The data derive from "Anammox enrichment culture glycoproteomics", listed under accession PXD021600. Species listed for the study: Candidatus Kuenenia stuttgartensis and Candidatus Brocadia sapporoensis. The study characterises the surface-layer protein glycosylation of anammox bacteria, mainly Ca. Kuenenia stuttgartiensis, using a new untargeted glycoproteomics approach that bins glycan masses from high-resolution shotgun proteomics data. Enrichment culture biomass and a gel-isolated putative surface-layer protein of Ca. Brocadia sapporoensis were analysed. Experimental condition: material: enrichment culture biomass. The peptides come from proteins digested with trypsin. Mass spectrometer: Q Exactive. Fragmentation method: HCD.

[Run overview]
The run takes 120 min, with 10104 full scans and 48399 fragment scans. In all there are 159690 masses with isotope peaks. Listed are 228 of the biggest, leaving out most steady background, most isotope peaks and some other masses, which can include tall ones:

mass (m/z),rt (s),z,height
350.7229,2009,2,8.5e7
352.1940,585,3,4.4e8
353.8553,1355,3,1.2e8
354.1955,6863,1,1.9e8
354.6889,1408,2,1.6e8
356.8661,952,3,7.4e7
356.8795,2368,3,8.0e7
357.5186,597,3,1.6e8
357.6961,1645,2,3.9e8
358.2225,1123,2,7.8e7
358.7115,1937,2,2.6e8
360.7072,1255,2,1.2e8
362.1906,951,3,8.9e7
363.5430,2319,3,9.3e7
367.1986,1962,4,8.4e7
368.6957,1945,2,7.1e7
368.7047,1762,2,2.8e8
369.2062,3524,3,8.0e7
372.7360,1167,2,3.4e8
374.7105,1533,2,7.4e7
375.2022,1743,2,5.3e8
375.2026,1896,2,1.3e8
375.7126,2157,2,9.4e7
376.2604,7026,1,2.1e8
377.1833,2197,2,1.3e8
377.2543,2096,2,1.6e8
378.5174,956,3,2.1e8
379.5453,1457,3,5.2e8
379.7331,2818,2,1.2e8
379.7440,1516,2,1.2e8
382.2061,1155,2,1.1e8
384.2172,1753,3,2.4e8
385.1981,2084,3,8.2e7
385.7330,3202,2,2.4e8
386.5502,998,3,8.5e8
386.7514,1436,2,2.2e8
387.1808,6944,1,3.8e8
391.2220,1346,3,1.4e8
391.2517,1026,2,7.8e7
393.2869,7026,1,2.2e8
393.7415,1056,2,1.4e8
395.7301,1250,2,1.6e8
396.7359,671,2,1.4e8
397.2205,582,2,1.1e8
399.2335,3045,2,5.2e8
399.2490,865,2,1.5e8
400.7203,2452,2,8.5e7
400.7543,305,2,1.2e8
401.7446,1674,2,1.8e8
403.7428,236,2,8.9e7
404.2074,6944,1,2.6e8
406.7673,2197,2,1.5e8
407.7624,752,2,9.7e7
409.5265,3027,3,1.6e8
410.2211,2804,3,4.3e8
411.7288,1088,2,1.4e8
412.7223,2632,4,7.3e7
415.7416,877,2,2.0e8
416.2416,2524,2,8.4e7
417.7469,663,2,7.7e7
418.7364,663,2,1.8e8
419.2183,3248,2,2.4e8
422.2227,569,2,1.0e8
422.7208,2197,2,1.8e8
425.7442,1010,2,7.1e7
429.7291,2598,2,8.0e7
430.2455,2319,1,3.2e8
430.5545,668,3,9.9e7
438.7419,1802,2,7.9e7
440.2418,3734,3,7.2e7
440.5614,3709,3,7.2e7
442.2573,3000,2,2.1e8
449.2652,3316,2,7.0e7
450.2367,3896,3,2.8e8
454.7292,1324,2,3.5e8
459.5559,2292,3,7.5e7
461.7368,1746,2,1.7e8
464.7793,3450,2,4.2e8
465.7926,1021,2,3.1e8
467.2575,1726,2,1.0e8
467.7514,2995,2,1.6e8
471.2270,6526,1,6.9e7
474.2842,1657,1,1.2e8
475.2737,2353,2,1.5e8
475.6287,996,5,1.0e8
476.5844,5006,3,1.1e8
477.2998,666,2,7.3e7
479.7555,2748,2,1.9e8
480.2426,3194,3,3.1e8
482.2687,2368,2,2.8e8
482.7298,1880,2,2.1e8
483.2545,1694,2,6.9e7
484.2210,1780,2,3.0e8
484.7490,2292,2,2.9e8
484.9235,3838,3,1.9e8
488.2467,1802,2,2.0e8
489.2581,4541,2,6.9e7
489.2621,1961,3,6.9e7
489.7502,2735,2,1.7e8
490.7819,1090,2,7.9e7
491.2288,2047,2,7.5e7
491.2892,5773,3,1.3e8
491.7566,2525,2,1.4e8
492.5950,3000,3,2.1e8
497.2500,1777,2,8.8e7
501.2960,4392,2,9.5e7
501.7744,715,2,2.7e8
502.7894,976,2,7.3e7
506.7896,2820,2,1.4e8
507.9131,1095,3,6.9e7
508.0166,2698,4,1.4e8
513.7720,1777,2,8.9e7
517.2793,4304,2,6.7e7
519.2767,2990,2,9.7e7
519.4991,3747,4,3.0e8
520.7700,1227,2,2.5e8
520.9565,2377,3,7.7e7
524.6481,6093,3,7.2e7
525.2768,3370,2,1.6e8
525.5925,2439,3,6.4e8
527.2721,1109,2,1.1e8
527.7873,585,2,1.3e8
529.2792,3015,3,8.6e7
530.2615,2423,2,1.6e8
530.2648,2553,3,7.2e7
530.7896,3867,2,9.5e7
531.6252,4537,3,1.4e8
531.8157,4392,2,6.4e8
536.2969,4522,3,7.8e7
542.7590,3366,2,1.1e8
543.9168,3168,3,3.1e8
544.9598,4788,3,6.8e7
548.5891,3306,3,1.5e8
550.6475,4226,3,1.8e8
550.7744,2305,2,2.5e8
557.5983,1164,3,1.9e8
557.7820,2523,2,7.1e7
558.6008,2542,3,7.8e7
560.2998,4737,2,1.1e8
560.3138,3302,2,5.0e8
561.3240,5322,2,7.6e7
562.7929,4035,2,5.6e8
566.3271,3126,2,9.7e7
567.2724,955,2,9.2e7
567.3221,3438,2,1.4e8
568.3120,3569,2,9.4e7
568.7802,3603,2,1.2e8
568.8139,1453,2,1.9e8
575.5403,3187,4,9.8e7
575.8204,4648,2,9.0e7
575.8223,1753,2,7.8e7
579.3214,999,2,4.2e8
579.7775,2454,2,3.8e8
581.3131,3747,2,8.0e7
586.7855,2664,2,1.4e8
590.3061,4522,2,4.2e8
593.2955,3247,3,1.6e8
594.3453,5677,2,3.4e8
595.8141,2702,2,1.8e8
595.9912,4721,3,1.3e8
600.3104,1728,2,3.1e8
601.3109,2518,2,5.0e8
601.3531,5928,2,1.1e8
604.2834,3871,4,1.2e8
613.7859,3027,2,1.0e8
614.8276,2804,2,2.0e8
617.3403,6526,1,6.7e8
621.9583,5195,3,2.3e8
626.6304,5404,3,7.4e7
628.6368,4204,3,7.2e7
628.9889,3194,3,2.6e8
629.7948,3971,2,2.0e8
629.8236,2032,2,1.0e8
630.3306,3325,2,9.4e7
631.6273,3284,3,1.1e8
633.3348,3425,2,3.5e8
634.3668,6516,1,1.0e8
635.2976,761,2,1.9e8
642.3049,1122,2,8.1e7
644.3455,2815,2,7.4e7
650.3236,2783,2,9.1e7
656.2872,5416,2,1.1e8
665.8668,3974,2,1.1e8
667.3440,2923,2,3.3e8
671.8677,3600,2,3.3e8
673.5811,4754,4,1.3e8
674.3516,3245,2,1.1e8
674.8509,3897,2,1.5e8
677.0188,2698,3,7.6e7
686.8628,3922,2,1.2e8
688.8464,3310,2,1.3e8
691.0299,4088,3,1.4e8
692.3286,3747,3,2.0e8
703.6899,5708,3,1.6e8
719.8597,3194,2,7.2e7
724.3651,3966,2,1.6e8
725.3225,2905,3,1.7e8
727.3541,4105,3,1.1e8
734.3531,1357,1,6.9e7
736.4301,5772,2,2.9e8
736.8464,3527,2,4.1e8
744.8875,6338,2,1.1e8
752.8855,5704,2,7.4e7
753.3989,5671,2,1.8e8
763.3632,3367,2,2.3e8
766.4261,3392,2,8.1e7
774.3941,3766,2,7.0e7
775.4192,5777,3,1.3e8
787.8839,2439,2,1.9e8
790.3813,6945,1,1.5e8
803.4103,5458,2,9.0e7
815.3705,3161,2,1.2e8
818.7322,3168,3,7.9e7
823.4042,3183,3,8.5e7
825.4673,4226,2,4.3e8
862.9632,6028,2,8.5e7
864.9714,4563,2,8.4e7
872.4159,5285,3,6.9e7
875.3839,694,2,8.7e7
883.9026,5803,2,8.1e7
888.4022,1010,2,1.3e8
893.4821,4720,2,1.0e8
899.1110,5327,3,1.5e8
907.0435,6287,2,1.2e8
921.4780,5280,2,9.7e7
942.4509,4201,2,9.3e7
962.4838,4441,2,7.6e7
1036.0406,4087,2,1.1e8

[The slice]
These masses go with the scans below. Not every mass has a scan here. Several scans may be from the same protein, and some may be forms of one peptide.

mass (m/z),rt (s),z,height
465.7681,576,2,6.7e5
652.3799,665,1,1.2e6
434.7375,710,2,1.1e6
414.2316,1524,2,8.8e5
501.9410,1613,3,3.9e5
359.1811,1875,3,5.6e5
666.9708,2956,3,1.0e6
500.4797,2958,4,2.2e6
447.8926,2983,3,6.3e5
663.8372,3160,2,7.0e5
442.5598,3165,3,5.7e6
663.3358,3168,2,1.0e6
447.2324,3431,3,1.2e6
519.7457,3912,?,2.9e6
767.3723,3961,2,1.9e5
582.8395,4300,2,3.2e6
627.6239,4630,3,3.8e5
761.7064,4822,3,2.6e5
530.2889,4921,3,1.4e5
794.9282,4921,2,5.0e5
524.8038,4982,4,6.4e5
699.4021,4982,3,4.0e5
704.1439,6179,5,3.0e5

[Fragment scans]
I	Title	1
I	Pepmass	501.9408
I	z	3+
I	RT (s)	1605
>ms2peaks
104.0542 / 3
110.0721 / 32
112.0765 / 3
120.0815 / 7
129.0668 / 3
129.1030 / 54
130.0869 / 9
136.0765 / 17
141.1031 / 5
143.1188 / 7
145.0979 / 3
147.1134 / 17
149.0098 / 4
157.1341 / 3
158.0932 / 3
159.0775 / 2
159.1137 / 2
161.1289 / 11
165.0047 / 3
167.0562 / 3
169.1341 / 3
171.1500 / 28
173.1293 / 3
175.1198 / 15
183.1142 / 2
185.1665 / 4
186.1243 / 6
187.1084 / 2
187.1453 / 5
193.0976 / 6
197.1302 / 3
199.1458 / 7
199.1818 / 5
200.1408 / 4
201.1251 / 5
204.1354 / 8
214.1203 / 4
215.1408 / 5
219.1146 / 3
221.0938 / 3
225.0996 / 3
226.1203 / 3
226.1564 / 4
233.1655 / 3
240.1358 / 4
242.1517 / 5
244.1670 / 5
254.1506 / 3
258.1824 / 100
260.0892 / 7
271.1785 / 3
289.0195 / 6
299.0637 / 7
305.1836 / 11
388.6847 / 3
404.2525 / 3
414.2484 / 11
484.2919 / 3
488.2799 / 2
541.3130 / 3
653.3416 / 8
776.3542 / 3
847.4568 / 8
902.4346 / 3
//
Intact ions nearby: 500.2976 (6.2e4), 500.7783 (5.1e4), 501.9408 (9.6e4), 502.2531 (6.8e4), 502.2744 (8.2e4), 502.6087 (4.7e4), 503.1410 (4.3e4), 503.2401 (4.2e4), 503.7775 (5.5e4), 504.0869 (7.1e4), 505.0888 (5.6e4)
Call: VVSGDAKGDTGIVTGK
Est. probability: 90%
Annotated peaks: 129.1030 -> y1-H2O; 130.0869 -> y1-NH3; 147.1134 -> y1; 171.1500 -> a2; 186.1243 -> y2-H2O; 187.1084 -> y2-NH3; 199.1458 -> b2; 204.1354 -> y2; 258.1824 -> a3; 260.0892 -> internal SGD; 305.1836 -> y3; 404.2525 -> y4; 488.2799 -> y10(2+); 653.3416 -> y14(2+); 847.4568 -> y9

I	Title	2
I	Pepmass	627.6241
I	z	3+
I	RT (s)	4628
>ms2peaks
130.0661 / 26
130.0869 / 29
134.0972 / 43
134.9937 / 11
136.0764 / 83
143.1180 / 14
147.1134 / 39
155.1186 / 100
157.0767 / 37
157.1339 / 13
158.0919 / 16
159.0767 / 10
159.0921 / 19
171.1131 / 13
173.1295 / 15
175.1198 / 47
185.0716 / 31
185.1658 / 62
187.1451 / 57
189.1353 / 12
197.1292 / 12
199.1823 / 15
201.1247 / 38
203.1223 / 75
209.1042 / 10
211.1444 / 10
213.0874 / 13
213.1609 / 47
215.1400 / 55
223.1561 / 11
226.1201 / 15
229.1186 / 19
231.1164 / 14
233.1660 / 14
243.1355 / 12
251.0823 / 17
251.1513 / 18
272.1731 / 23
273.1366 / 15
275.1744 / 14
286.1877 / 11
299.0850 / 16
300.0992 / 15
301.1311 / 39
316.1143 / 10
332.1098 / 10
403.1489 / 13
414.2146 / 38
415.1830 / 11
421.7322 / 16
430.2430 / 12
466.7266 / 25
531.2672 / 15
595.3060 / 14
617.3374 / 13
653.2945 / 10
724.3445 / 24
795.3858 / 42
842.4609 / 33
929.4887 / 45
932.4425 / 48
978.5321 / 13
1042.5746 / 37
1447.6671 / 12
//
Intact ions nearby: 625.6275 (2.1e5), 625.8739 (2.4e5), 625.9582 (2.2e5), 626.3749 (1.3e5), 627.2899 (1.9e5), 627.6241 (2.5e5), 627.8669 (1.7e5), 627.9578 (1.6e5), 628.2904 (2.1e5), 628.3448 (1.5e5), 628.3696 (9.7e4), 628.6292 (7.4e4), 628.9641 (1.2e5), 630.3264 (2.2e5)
Call: no confident match

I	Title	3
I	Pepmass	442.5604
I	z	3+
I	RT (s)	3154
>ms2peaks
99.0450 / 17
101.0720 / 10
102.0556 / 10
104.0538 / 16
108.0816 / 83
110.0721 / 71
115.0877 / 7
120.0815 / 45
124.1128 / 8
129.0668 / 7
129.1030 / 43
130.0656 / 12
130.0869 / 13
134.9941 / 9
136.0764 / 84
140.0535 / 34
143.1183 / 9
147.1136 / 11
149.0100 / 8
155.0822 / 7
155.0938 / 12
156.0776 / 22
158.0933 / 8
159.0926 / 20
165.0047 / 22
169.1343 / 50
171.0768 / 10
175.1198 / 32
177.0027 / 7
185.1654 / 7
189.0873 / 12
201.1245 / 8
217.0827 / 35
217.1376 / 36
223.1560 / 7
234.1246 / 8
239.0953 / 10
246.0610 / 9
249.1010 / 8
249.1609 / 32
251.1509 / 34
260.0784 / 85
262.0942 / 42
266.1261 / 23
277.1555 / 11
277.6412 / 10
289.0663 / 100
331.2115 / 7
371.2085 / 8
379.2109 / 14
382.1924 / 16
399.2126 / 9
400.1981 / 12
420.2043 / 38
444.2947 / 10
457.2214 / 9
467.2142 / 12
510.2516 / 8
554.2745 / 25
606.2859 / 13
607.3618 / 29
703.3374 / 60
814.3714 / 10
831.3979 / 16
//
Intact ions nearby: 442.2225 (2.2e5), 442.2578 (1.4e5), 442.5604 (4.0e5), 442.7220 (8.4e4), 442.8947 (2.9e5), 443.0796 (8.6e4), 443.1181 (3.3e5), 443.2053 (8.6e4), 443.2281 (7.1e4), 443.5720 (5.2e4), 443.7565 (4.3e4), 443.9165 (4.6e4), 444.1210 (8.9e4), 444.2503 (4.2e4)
Call: IMLHQPWGGMR
Est. probability: 99%
Annotated peaks: 101.0720 -> Q immonium; 104.0538 -> M immonium; 110.0721 -> H immonium; 158.0933 -> y1-NH3; 159.0926 -> W immonium; 175.1198 -> y1; 217.1376 -> a2; 379.2109 -> internal LHQ; 382.1924 -> internal MLH; 420.2043 -> y4; 510.2516 -> internal MLHQ; 606.2859 -> y5; 703.3374 -> y6; 814.3714 -> y7-NH3; 831.3979 -> y7

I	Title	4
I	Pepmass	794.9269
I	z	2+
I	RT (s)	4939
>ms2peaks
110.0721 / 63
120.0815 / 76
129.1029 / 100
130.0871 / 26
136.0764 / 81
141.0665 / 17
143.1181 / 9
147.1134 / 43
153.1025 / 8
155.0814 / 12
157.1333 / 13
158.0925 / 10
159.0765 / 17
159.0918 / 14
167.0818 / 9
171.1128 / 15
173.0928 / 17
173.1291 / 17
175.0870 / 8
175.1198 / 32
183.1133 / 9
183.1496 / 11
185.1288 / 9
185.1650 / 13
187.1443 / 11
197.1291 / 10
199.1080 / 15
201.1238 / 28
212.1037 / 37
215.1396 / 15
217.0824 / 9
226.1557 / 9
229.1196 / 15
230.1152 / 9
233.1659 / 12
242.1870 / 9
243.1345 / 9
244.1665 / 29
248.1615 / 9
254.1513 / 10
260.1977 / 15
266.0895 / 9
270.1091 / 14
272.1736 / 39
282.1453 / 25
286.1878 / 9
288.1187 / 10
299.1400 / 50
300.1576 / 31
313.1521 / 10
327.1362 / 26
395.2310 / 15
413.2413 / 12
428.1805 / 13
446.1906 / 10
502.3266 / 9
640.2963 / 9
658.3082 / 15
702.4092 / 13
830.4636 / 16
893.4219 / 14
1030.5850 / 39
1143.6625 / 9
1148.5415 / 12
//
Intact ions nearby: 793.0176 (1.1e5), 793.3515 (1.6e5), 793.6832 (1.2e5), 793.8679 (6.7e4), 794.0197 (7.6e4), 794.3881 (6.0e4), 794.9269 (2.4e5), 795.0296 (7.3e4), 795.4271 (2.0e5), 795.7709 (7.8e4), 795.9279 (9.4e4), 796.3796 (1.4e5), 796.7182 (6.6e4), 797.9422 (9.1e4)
Call: GTATDISIQAEEILK
Est. probability: 99%
Annotated peaks: 129.1029 -> y1-H2O; 130.0871 -> y1-NH3; 141.0665 -> b2-H2O; 147.1134 -> y1; 159.0765 -> b2; 212.1037 -> b3-H2O; 230.1152 -> b3; 242.1870 -> y2-H2O; 260.1977 -> y2; 270.1091 -> internal ATD-H2O; 288.1187 -> internal ATD; 313.1521 -> b4-H2O; 428.1805 -> b5-H2O; 446.1906 -> b5; 502.3266 -> y4; 702.4092 -> y6; 830.4636 -> y7; 1030.5850 -> y9; 1143.6625 -> y10

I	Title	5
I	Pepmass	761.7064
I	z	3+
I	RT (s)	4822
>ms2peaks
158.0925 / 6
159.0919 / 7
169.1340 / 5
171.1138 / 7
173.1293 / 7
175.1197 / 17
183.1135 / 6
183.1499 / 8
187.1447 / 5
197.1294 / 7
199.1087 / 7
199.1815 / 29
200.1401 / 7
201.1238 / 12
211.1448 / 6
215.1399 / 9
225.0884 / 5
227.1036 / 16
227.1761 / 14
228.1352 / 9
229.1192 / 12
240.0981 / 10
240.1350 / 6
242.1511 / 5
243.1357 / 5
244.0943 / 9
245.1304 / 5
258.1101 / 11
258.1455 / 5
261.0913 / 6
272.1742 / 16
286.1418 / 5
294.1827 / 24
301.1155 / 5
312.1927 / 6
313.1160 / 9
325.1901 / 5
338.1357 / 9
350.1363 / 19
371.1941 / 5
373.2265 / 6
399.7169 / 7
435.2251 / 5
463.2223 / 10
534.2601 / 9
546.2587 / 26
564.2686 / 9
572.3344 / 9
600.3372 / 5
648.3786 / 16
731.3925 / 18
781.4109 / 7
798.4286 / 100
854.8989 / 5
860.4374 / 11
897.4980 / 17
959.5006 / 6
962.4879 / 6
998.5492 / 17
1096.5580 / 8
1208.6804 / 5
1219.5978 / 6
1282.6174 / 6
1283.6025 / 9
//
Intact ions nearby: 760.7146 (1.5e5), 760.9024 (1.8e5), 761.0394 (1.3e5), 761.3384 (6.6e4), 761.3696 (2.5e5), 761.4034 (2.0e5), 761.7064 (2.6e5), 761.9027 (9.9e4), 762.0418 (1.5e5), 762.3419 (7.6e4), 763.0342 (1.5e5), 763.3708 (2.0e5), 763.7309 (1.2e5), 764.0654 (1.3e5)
Call: IGDSAIQWEADHVEPC(cam)VSIR picked at isotope +1
Est. probability: 90%
Annotated peaks: 158.0925 -> y1-NH3; 159.0919 -> W immonium; 171.1138 -> b2; 175.1197 -> y1; 258.1455 -> a3; 286.1418 -> b3; 731.3925 -> y6; 854.8989 -> y14-NH3(2+); 860.4374 -> y7; 959.5006 -> y8; 1096.5580 -> y9; 1282.6174 -> y11

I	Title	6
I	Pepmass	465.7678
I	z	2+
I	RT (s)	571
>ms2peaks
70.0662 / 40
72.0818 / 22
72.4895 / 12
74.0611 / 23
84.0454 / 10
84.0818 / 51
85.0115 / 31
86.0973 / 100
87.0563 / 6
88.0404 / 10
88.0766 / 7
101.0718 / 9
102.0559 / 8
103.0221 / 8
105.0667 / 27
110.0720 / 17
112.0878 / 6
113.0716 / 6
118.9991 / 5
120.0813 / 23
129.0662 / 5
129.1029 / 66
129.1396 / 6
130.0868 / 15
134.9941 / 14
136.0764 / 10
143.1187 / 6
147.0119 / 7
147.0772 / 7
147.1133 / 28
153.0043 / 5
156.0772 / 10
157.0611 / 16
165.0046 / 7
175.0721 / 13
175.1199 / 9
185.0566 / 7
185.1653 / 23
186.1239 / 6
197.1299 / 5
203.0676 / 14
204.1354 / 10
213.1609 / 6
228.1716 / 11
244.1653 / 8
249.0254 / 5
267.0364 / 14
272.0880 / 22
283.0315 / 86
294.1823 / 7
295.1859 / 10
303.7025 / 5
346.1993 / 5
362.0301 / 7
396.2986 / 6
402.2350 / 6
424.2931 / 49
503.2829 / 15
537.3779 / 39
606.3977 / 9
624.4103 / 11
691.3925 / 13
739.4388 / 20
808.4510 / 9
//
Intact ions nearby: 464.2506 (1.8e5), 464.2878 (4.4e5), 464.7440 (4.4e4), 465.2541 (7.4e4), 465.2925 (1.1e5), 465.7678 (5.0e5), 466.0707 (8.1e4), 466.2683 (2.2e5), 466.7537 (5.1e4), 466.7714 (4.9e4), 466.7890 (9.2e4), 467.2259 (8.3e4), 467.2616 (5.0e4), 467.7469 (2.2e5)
Call: unassigned

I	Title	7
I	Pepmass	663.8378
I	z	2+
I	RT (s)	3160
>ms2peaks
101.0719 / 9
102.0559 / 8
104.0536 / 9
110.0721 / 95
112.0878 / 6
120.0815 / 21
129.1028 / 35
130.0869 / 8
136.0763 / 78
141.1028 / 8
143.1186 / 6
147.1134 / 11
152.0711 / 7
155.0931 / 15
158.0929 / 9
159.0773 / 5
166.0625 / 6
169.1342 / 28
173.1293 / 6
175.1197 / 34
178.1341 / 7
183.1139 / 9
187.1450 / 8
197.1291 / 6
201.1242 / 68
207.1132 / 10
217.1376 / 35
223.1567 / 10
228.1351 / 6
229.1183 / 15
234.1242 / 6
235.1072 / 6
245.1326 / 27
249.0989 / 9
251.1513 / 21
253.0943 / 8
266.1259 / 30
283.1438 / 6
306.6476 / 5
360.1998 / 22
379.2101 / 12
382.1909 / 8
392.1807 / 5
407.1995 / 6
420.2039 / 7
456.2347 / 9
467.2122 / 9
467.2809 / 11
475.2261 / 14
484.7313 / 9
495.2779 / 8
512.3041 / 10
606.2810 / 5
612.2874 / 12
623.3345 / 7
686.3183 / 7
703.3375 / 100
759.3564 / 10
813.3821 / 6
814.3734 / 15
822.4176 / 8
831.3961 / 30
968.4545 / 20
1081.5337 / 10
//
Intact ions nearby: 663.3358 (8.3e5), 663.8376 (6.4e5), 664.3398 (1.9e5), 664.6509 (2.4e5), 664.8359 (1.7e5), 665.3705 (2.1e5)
Call: IMLHQPWGGMR picked at isotope +1
Est. probability: 99%
Annotated peaks: 101.0719 -> Q immonium; 104.0536 -> M immonium; 110.0721 -> H immonium; 112.0878 -> R-NH3 immonium; 158.0929 -> y1-NH3; 175.1197 -> y1; 217.1376 -> a2; 223.1567 -> internal LH-CO; 245.1326 -> b2; 251.1513 -> internal LH; 266.1259 -> internal HQ; 379.2101 -> internal LHQ; 382.1909 -> internal MLH; 420.2039 -> y4; 467.2809 -> a4; 484.7313 -> y8(2+); 495.2779 -> b4; 606.2810 -> y5; 623.3345 -> b5; 703.3375 -> y6; 814.3734 -> y7-NH3; 831.3961 -> y7; 968.4545 -> y8; 1081.5337 -> y9

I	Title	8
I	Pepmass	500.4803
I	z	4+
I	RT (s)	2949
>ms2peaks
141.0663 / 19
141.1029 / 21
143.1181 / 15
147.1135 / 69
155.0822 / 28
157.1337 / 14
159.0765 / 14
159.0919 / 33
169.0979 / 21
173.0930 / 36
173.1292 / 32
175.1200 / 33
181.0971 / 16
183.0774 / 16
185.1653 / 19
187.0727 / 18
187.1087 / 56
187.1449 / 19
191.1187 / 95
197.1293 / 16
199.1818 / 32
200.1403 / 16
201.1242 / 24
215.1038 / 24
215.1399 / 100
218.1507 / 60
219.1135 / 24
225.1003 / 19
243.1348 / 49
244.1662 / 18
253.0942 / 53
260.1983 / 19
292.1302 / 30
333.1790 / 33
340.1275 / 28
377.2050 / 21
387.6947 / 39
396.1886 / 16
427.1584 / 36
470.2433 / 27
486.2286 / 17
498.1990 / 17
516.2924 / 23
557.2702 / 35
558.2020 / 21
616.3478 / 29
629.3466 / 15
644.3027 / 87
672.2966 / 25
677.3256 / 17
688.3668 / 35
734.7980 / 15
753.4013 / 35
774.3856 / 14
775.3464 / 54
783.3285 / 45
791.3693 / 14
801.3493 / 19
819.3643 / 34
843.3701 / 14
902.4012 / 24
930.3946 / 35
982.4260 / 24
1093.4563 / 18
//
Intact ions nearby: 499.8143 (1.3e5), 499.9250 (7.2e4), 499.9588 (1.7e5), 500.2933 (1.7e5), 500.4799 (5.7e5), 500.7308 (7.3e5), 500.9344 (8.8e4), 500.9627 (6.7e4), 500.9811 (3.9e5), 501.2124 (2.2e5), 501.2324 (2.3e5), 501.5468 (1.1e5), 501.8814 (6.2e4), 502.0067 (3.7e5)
Call: IEADVDRDFYMSSHDAK
Est. probability: 99%
Annotated peaks: 147.1135 -> y1; 200.1403 -> y2-H2O; 201.1242 -> y2-NH3; 215.1399 -> a2; 218.1507 -> y2; 243.1348 -> b2; 333.1790 -> y3; 340.1275 -> internal SHD; 427.1584 -> internal SSHD; 557.2702 -> y5; 644.3027 -> y6; 775.3464 -> y7; 843.3701 -> y14(2+)

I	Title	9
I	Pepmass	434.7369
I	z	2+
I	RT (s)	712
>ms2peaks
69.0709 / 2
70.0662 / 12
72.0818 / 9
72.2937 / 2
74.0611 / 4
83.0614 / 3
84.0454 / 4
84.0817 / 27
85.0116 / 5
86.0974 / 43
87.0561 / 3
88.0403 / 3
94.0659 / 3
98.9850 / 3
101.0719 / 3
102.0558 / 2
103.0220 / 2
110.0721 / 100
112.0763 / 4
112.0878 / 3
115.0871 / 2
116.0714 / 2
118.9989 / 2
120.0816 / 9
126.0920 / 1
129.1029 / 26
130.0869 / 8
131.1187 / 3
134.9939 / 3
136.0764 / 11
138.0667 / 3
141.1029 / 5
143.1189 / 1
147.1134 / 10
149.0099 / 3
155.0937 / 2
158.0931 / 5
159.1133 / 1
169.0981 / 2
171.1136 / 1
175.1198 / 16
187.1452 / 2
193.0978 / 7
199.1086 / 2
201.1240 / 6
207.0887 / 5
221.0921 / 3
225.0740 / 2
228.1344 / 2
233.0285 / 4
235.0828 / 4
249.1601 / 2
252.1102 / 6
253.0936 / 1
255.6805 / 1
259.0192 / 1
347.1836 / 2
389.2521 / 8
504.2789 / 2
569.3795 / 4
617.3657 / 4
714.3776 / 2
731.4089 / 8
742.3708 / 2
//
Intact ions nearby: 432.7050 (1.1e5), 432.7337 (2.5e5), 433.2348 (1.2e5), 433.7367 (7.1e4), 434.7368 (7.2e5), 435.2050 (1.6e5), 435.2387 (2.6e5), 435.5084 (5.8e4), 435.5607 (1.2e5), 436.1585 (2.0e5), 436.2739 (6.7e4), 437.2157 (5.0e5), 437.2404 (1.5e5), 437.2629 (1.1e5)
Call: HNLDTLR
Est. probability: 99%
Annotated peaks: 74.0611 -> T immonium; 86.0974 -> L/I immonium; 87.0561 -> N immonium; 88.0403 -> D immonium; 110.0721 -> H immonium; 112.0878 -> R-NH3 immonium; 158.0931 -> y1-NH3; 175.1198 -> y1; 228.1344 -> internal NL; 235.0828 -> b2-NH3; 252.1102 -> b2; 347.1836 -> b3-H2O; 389.2521 -> y3; 504.2789 -> y4; 617.3657 -> y5; 714.3776 -> y6-NH3; 731.4089 -> y6

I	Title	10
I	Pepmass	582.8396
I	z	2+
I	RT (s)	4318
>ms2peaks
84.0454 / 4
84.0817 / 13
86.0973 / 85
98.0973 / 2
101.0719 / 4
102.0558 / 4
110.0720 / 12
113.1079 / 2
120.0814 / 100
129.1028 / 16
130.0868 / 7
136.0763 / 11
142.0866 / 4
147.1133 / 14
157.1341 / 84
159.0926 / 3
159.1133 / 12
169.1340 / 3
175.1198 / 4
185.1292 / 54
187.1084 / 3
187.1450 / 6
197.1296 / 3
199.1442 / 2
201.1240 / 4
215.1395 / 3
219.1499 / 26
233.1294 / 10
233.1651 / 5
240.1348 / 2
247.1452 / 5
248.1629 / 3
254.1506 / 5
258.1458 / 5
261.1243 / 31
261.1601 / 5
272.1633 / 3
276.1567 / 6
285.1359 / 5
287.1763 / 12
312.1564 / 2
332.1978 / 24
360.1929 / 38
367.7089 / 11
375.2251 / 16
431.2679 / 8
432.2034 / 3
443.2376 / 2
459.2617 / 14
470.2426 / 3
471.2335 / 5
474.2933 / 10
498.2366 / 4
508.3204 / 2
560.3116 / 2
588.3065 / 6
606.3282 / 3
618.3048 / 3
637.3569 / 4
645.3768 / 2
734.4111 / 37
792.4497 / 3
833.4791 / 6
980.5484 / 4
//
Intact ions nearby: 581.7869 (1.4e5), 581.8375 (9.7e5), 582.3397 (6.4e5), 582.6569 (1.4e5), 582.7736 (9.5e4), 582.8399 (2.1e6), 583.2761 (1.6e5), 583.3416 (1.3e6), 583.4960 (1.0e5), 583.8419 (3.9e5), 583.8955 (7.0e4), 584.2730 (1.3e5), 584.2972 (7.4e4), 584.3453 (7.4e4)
Call: ALFVPYVVEK
Est. probability: 99%
Annotated peaks: 84.0454 -> E-H2O immonium; 84.0817 -> K-NH3 immonium; 86.0973 -> L/I immonium; 102.0558 -> E immonium; 120.0814 -> F immonium; 129.1028 -> y1-H2O; 130.0868 -> y1-NH3; 136.0763 -> Y immonium; 147.1133 -> y1; 157.1341 -> a2; 169.1340 -> internal VP-CO; 185.1292 -> b2; 197.1296 -> internal VP; 199.1442 -> internal VV; 219.1499 -> internal FV-CO; 233.1294 -> internal PY-CO; 233.1651 -> internal LF-CO; 247.1452 -> internal FV; 258.1458 -> y2-H2O; 261.1243 -> internal PY; 261.1601 -> internal LF; 276.1567 -> y2; 332.1978 -> b3; 360.1929 -> internal VPY; 367.7089 -> y6(2+); 375.2251 -> y3; 431.2679 -> b4; 459.2617 -> internal VPYV; 474.2933 -> y4; 588.3065 -> internal PYVVE; 637.3569 -> y5; 734.4111 -> y6; 833.4791 -> y7; 980.5484 -> y8

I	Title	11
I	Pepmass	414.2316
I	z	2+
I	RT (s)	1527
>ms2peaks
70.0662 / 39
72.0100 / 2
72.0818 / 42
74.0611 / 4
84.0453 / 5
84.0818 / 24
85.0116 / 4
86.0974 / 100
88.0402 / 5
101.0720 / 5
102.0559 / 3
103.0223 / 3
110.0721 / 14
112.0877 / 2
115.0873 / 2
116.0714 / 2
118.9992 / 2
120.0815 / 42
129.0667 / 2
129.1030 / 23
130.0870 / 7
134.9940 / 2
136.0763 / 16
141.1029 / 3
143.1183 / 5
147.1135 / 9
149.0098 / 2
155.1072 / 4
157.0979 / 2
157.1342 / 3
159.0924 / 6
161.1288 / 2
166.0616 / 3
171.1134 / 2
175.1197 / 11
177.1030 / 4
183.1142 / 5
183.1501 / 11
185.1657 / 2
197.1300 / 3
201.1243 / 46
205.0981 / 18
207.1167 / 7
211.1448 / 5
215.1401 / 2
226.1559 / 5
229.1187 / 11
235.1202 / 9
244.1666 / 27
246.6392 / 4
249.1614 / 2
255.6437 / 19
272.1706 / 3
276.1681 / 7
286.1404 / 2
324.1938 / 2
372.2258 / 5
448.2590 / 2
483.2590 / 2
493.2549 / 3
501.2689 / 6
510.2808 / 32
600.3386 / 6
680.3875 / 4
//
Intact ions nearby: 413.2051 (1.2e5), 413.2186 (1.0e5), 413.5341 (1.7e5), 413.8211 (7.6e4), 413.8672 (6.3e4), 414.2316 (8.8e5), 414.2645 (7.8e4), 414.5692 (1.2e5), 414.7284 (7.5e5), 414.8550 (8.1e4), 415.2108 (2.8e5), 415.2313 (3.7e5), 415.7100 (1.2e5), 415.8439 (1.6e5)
Call: FGLPHTR
Est. probability: 65%
Could also be: something unlisted (35%)
Annotated peaks: 70.0662 -> P immonium; 74.0611 -> T immonium; 86.0974 -> L/I immonium; 110.0721 -> H immonium; 112.0877 -> R-NH3 immonium; 120.0815 -> F immonium; 143.1183 -> internal GL-CO; 171.1134 -> internal GL; 175.1197 -> y1; 177.1030 -> a2; 183.1501 -> internal LP-CO; 205.0981 -> b2; 211.1448 -> internal LP; 235.1202 -> internal PH; 246.6392 -> y4-H2O(2+); 255.6437 -> y4(2+); 276.1681 -> y2; 493.2549 -> y4-NH3; 510.2808 -> y4; 680.3875 -> y6

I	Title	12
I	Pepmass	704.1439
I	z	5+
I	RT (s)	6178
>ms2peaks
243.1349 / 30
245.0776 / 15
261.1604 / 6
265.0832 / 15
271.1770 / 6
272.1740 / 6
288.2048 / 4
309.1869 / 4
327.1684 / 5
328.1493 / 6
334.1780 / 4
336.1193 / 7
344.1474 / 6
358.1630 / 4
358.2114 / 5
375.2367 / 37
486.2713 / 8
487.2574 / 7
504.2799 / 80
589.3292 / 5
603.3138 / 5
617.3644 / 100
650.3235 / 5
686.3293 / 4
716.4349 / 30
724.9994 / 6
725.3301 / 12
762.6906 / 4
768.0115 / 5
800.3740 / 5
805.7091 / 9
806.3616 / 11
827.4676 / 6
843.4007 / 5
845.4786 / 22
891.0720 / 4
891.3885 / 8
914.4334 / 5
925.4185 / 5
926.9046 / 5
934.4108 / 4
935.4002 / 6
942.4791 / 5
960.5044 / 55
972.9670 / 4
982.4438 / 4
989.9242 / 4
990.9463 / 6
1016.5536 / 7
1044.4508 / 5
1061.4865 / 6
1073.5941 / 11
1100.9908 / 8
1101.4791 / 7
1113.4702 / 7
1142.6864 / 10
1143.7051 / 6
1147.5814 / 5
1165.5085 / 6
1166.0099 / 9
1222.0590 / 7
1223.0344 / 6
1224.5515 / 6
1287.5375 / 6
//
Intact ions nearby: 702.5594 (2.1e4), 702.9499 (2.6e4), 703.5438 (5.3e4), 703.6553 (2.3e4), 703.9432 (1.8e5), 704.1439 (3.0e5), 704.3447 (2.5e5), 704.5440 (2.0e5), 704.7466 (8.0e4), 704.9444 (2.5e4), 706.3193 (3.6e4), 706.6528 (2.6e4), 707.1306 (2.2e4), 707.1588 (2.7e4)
Call: IEADVDRDFYMSSHDAKEYGLIDEVIESLR picked at isotope +1
Est. probability: 99%
Annotated peaks: 243.1349 -> b2; 245.0776 -> internal DE; 271.1770 -> y2-NH3; 288.2048 -> y2; 309.1869 -> y5(2+); 334.1780 -> internal YGL; 344.1474 -> internal DEV; 358.1630 -> internal IDE; 358.2114 -> y3-NH3; 375.2367 -> y3; 486.2713 -> y4-H2O; 487.2574 -> y4-NH3; 504.2799 -> y4; 617.3644 -> y5; 716.4349 -> y6; 827.4676 -> y7-H2O; 845.4786 -> y7; 891.0720 -> b23(3+); 891.3885 -> b15(2+); 914.4334 -> b8; 926.9046 -> b16(2+); 960.5044 -> y8; 982.4438 -> b17-NH3(2+); 990.9463 -> b17(2+); 1061.4865 -> b9; 1073.5941 -> y9; 1165.5085 -> b20(2+); 1166.0099 -> b20(2+)+i; 1222.0590 -> b21(2+); 1224.5515 -> b10

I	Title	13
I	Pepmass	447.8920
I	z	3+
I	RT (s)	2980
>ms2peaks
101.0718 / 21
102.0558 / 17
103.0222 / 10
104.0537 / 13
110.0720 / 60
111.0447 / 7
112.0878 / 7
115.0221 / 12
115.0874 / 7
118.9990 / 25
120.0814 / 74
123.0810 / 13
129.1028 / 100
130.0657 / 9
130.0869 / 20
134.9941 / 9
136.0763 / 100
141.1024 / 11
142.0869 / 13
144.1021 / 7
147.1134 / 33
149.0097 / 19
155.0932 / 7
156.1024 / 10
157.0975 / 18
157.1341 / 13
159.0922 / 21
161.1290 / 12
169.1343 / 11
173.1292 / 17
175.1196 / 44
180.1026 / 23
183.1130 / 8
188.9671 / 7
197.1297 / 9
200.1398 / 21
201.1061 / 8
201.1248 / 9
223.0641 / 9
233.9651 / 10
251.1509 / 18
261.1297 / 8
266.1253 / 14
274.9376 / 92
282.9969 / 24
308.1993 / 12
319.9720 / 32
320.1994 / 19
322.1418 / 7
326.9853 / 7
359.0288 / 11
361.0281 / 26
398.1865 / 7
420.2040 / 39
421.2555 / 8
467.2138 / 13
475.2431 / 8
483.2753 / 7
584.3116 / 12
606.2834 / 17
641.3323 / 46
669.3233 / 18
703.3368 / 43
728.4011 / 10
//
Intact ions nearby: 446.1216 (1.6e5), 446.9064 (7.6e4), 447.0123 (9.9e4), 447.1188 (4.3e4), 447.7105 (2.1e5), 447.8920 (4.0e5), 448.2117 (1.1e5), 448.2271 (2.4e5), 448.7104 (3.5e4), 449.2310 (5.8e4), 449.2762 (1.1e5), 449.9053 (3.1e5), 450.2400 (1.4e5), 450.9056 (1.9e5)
Relative to scan 3, this peptide measures about 15.99 Da heavier. Shared peaks include that scan's y1, y4, y5 and y6.
Call: IM(ox)LHQPWGGMR
Est. probability: 99%
Annotated peaks: 101.0718 -> Q immonium; 104.0537 -> M immonium; 110.0720 -> H immonium; 112.0878 -> R-NH3 immonium; 159.0922 -> W immonium; 175.1196 -> y1; 197.1297 -> b2-CH4SO; 261.1297 -> b2; 420.2040 -> y4; 606.2834 -> y5; 703.3368 -> y6

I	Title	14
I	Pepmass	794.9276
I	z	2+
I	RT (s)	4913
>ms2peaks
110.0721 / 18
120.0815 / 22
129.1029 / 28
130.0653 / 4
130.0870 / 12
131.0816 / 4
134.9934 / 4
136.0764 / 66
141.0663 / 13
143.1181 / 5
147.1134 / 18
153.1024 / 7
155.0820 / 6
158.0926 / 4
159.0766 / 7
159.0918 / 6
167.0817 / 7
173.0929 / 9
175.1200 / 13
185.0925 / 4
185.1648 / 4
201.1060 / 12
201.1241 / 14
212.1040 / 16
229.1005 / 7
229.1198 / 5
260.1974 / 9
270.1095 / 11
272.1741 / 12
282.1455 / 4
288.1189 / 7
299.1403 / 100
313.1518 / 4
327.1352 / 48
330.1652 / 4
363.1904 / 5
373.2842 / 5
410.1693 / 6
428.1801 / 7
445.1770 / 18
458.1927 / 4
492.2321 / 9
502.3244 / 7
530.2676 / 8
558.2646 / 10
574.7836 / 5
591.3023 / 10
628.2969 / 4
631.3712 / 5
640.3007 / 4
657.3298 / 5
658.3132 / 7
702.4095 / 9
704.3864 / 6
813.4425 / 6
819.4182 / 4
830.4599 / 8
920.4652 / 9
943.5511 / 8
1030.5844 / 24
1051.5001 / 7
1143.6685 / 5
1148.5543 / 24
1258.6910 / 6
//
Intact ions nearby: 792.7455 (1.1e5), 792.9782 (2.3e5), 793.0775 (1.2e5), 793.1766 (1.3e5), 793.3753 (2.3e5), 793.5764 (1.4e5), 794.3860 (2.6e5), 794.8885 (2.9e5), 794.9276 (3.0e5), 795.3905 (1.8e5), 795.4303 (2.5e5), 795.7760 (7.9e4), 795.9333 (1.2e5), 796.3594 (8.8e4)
Same precursor as scan 4 and at about the same time. The peaks in common include that scan's b2, y1, y2, y4, y6, y7, y9 and y10.
Call: GTATDISIQAEEILK
Est. probability: 99%
Annotated peaks: 129.1029 -> y1-H2O; 130.0870 -> y1-NH3; 131.0816 -> a2; 141.0663 -> b2-H2O; 147.1134 -> y1; 159.0766 -> b2; 212.1040 -> b3-H2O; 260.1974 -> y2; 270.1095 -> internal ATD-H2O; 288.1189 -> internal ATD; 313.1518 -> b4-H2O; 330.1652 -> internal TDI; 373.2842 -> y3; 428.1801 -> b5-H2O; 458.1927 -> internal QAEE; 502.3244 -> y4; 628.2969 -> b7-H2O; 631.3712 -> y5; 702.4095 -> y6; 813.4425 -> y7-NH3; 830.4599 -> y7; 943.5511 -> y8; 1030.5844 -> y9; 1143.6685 -> y10; 1258.6910 -> y11
Apparently also in the isolation window: YYIPMTDIVETDK, 2+, precursor 794.39. Ions: 327.1352 -> b2; 363.1904 -> y3; 492.2321 -> y4; 591.3023 -> y5; 704.3864 -> y6; 819.4182 -> y7; 920.4652 -> y8; 1051.5001 -> y9; 1148.5543 -> y10

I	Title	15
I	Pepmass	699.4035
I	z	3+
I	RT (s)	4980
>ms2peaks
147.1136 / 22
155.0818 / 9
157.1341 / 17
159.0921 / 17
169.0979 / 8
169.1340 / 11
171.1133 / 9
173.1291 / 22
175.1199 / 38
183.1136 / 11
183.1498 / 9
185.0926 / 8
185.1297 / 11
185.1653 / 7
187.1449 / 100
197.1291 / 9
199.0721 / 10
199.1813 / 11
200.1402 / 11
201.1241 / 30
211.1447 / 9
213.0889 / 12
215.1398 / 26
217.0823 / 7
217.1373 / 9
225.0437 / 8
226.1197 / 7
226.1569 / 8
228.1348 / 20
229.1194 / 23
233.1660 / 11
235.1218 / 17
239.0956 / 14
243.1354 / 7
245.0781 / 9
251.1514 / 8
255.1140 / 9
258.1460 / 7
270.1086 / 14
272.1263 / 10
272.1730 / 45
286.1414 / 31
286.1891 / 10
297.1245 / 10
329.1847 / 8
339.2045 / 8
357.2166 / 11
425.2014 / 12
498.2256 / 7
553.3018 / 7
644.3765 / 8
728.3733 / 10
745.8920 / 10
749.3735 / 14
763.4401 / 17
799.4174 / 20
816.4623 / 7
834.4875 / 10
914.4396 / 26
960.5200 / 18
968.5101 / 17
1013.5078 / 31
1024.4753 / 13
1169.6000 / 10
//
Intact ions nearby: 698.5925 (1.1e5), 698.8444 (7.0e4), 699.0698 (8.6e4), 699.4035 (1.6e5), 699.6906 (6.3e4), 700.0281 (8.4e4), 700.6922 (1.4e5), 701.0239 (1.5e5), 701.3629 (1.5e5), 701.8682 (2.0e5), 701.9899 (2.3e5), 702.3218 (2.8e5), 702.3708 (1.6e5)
Call: TINLSPHLLETLPIKYDK picked at isotope +1
Est. probability: 70%
Could also be: something unlisted (30%)
Annotated peaks: 147.1136 -> y1; 187.1449 -> a2; 197.1291 -> b2-H2O; 215.1398 -> b2; 329.1847 -> b3; 425.2014 -> y3; 553.3018 -> y4; 763.4401 -> y6

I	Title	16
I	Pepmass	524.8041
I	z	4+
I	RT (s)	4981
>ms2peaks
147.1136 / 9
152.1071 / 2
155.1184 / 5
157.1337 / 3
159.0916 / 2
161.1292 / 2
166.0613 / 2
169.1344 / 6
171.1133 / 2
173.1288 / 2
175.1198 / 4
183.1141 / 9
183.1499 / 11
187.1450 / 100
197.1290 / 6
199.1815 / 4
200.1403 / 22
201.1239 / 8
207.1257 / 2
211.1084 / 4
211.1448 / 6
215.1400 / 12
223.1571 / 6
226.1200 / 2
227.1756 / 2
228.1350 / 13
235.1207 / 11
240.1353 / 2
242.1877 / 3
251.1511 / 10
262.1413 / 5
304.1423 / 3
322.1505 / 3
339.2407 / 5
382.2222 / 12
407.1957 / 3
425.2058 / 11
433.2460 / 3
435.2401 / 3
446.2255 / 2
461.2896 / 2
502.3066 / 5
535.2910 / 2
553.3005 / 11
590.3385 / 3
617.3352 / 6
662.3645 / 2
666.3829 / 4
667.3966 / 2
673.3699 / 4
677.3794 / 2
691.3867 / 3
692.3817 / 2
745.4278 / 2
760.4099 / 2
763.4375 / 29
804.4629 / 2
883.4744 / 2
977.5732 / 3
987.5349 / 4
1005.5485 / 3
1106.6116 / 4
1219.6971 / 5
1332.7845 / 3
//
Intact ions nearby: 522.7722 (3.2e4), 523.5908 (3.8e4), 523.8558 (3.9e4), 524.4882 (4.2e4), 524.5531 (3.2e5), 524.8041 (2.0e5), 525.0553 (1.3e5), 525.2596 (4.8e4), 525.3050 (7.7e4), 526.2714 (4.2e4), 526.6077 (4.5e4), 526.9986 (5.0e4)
Call: TINLSPHLLETLPIKYDK picked at isotope +1
Est. probability: 98%
Annotated peaks: 147.1136 -> y1; 173.1288 -> internal LS-CO; 183.1141 -> internal LS-H2O; 183.1499 -> internal LP-CO; 187.1450 -> a2; 197.1290 -> b2-H2O; 199.1815 -> internal LL-CO; 200.1403 -> internal IN-CO; 201.1239 -> internal LS; 207.1257 -> internal PH-CO; 211.1448 -> internal LP; 215.1400 -> b2; 223.1571 -> internal HL-CO; 227.1756 -> internal LL; 228.1350 -> internal IN; 235.1207 -> internal PH; 242.1877 -> internal IK; 251.1511 -> internal HL; 262.1413 -> y2; 304.1423 -> internal SPH-H2O; 322.1505 -> internal SPH; 339.2407 -> internal PIK; 382.2222 -> y6(2+); 407.1957 -> y3-H2O; 425.2058 -> y3; 435.2401 -> internal LSPH; 461.2896 -> internal PHLL; 502.3066 -> internal PIKY; 535.2910 -> y4-H2O; 553.3005 -> y4; 617.3352 -> internal PIKYD; 666.3829 -> y5; 745.4278 -> y6-H2O; 763.4375 -> y6; 977.5732 -> y8; 1106.6116 -> y9; 1219.6971 -> y10; 1332.7845 -> y11

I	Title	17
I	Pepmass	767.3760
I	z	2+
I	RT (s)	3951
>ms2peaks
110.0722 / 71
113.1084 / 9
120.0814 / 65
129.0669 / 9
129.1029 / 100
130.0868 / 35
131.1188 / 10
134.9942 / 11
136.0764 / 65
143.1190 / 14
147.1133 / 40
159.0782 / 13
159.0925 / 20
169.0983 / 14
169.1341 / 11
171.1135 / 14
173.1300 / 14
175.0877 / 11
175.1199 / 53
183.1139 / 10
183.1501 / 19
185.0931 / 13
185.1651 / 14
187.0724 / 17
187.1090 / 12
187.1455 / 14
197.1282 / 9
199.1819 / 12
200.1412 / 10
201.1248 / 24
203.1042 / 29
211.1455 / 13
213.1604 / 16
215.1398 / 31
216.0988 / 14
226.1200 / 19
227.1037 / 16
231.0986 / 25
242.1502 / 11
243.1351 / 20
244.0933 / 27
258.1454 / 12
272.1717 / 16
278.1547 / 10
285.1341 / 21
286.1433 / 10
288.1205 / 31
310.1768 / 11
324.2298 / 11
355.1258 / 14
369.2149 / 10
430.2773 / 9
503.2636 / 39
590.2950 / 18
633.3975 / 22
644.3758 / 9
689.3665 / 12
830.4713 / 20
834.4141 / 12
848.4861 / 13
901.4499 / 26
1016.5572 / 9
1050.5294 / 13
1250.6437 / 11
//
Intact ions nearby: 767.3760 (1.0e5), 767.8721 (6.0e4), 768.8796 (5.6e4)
Call: LEN(deam)GAFPDVSPQMK
Est. probability: 50%
Could also be: LENGAFPDVSPQMK picked at isotope +1 (40%)
Deamidation and a 13C precursor both add about 1 Da.
Annotated peaks (best match): 120.0814 -> F immonium; 129.1029 -> y1-H2O; 130.0868 -> y1-NH3; 147.1133 -> y1; 215.1398 -> a2; 243.1351 -> b2; 244.0933 -> internal N(deam)GA; 278.1547 -> y2; 503.2636 -> y4; 590.2950 -> y5; 689.3665 -> y6; 901.4499 -> y8

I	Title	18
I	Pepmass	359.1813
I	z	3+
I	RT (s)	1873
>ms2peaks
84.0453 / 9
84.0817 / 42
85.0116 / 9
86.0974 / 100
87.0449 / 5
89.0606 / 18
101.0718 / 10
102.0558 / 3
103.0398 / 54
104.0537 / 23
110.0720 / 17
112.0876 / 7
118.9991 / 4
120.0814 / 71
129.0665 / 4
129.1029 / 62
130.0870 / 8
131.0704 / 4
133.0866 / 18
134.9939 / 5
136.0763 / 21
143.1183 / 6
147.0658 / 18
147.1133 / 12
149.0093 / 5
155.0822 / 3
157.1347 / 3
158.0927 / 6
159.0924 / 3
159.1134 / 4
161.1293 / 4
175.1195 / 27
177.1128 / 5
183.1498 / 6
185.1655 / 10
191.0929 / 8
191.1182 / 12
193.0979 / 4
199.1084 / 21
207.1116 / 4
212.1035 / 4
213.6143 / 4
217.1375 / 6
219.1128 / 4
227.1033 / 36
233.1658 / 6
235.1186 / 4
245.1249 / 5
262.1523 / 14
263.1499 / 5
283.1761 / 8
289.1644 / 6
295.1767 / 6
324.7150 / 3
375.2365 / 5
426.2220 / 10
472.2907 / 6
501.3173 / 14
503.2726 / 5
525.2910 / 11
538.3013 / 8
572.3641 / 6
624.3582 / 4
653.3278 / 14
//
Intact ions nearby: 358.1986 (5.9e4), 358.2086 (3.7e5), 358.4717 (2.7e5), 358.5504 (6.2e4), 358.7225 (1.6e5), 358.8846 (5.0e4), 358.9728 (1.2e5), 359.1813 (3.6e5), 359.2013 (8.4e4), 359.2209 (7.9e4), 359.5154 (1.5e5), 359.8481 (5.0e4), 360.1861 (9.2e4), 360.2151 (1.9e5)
Call: MYKDYLSR
Est. probability: 95%
Annotated peaks: 84.0817 -> K-NH3 immonium; 86.0974 -> L/I immonium; 104.0537 -> M immonium; 112.0876 -> R-NH3 immonium; 136.0763 -> Y immonium; 158.0927 -> y1-NH3; 175.1195 -> y1; 245.1249 -> y2-NH3; 262.1523 -> y2; 375.2365 -> y3; 538.3013 -> y4; 653.3278 -> y5

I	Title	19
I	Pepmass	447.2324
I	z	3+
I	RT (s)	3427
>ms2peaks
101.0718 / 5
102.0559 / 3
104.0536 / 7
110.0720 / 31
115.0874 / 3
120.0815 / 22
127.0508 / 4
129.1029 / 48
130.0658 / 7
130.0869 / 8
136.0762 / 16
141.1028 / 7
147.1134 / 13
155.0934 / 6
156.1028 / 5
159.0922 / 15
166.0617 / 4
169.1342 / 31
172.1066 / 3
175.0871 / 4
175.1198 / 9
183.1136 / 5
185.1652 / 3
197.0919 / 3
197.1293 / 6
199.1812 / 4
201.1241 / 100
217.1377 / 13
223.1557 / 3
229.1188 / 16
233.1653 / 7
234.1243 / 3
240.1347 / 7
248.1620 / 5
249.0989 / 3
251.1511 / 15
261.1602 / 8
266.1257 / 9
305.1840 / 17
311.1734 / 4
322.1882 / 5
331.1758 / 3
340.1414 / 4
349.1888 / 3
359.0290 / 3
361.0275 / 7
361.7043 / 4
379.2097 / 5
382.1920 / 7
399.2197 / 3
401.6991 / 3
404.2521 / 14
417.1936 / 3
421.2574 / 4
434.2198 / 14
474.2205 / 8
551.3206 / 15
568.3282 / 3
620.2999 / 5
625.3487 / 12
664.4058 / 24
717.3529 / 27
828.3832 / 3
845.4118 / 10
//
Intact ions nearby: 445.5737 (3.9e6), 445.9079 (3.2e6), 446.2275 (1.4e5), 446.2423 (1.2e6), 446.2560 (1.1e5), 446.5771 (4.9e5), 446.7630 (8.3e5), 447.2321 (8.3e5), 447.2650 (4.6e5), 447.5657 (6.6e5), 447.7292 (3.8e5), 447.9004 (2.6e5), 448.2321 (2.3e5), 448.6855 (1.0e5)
Call: IMLHQPWGGMR(me)
Est. probability: 30%
Could also be: something unlisted (70%)
Annotated peaks: 101.0718 -> Q immonium; 104.0536 -> M immonium; 110.0720 -> H immonium; 159.0922 -> W immonium; 172.1066 -> y1-NH3; 217.1377 -> a2; 417.1936 -> y4-NH3; 434.2198 -> y4; 620.2999 -> y5; 717.3529 -> y6; 828.3832 -> y7-NH3; 845.4118 -> y7

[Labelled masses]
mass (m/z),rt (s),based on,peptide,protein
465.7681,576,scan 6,unassigned,-
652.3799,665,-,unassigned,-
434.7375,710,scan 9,HNLDTLR,DUF4438 domain-containing protein (A0A2C9CI11)
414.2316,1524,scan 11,FGLPHTR (uncertain),"clpP, if the peptide is right"
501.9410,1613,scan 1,VVSGDAKGDTGIVTGK,DUF4438 domain-containing protein (A0A2C9CI11)
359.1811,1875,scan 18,MYKDYLSR,clpP
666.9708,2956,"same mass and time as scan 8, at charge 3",IEADVDRDFYMSSHDAK,clpP
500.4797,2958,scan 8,IEADVDRDFYMSSHDAK,clpP
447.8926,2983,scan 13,IM(ox)LHQPWGGMR,clpP
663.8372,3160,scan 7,IMLHQPWGGMR picked at isotope +1,clpP
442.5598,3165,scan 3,IMLHQPWGGMR,clpP
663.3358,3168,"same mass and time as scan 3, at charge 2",IMLHQPWGGMR,clpP
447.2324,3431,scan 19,IMLHQPWGGMR(me) (only a guess),"clpP, if the peptide is right"
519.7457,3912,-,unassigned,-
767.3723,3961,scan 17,LEN(deam)GAFPDVSPQMK (uncertain),clpP
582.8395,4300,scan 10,ALFVPYVVEK,clpP
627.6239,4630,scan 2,unassigned,-
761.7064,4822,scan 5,IGDSAIQWEADHVEPC(cam)VSIR picked at isotope +1,DUF4438 domain-containing protein (A0A2C9CI11)
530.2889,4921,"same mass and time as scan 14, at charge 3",GTATDISIQAEEILK,clpP
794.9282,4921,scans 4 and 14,GTATDISIQAEEILK,clpP
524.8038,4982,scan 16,TINLSPHLLETLPIKYDK picked at isotope +1,DUF4438 domain-containing protein (A0A2C9CI11)
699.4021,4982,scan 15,TINLSPHLLETLPIKYDK picked at isotope +1 (uncertain),"DUF4438 domain-containing protein (A0A2C9CI11), if the peptide is right"
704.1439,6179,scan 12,IEADVDRDFYMSSHDAKEYGLIDEVIESLR picked at isotope +1,clpP

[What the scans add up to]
- Scans 1, 5, 9 and 16: 4 peptides of DUF4438 domain-containing protein (KsCSTR_43230, A0A2C9CI11, Kuenenia stuttgartiensis). These scans cover residues 50-69, 91-106, 150-167 and 212-218 of its 299 residues. Scan 15 may belong here too.
- Scans 3, 4, 7, 8, 10, 12, 13, 14, 17 and 18: 7 peptides of ATP-dependent Clp protease proteolytic subunit (clpP, Q1PW15, Kuenenia stuttgartiensis). These scans cover residues 1-22, 25-34, 144-169 and 189-218 of its 224 residues. Scans 11 and 19 may belong here too.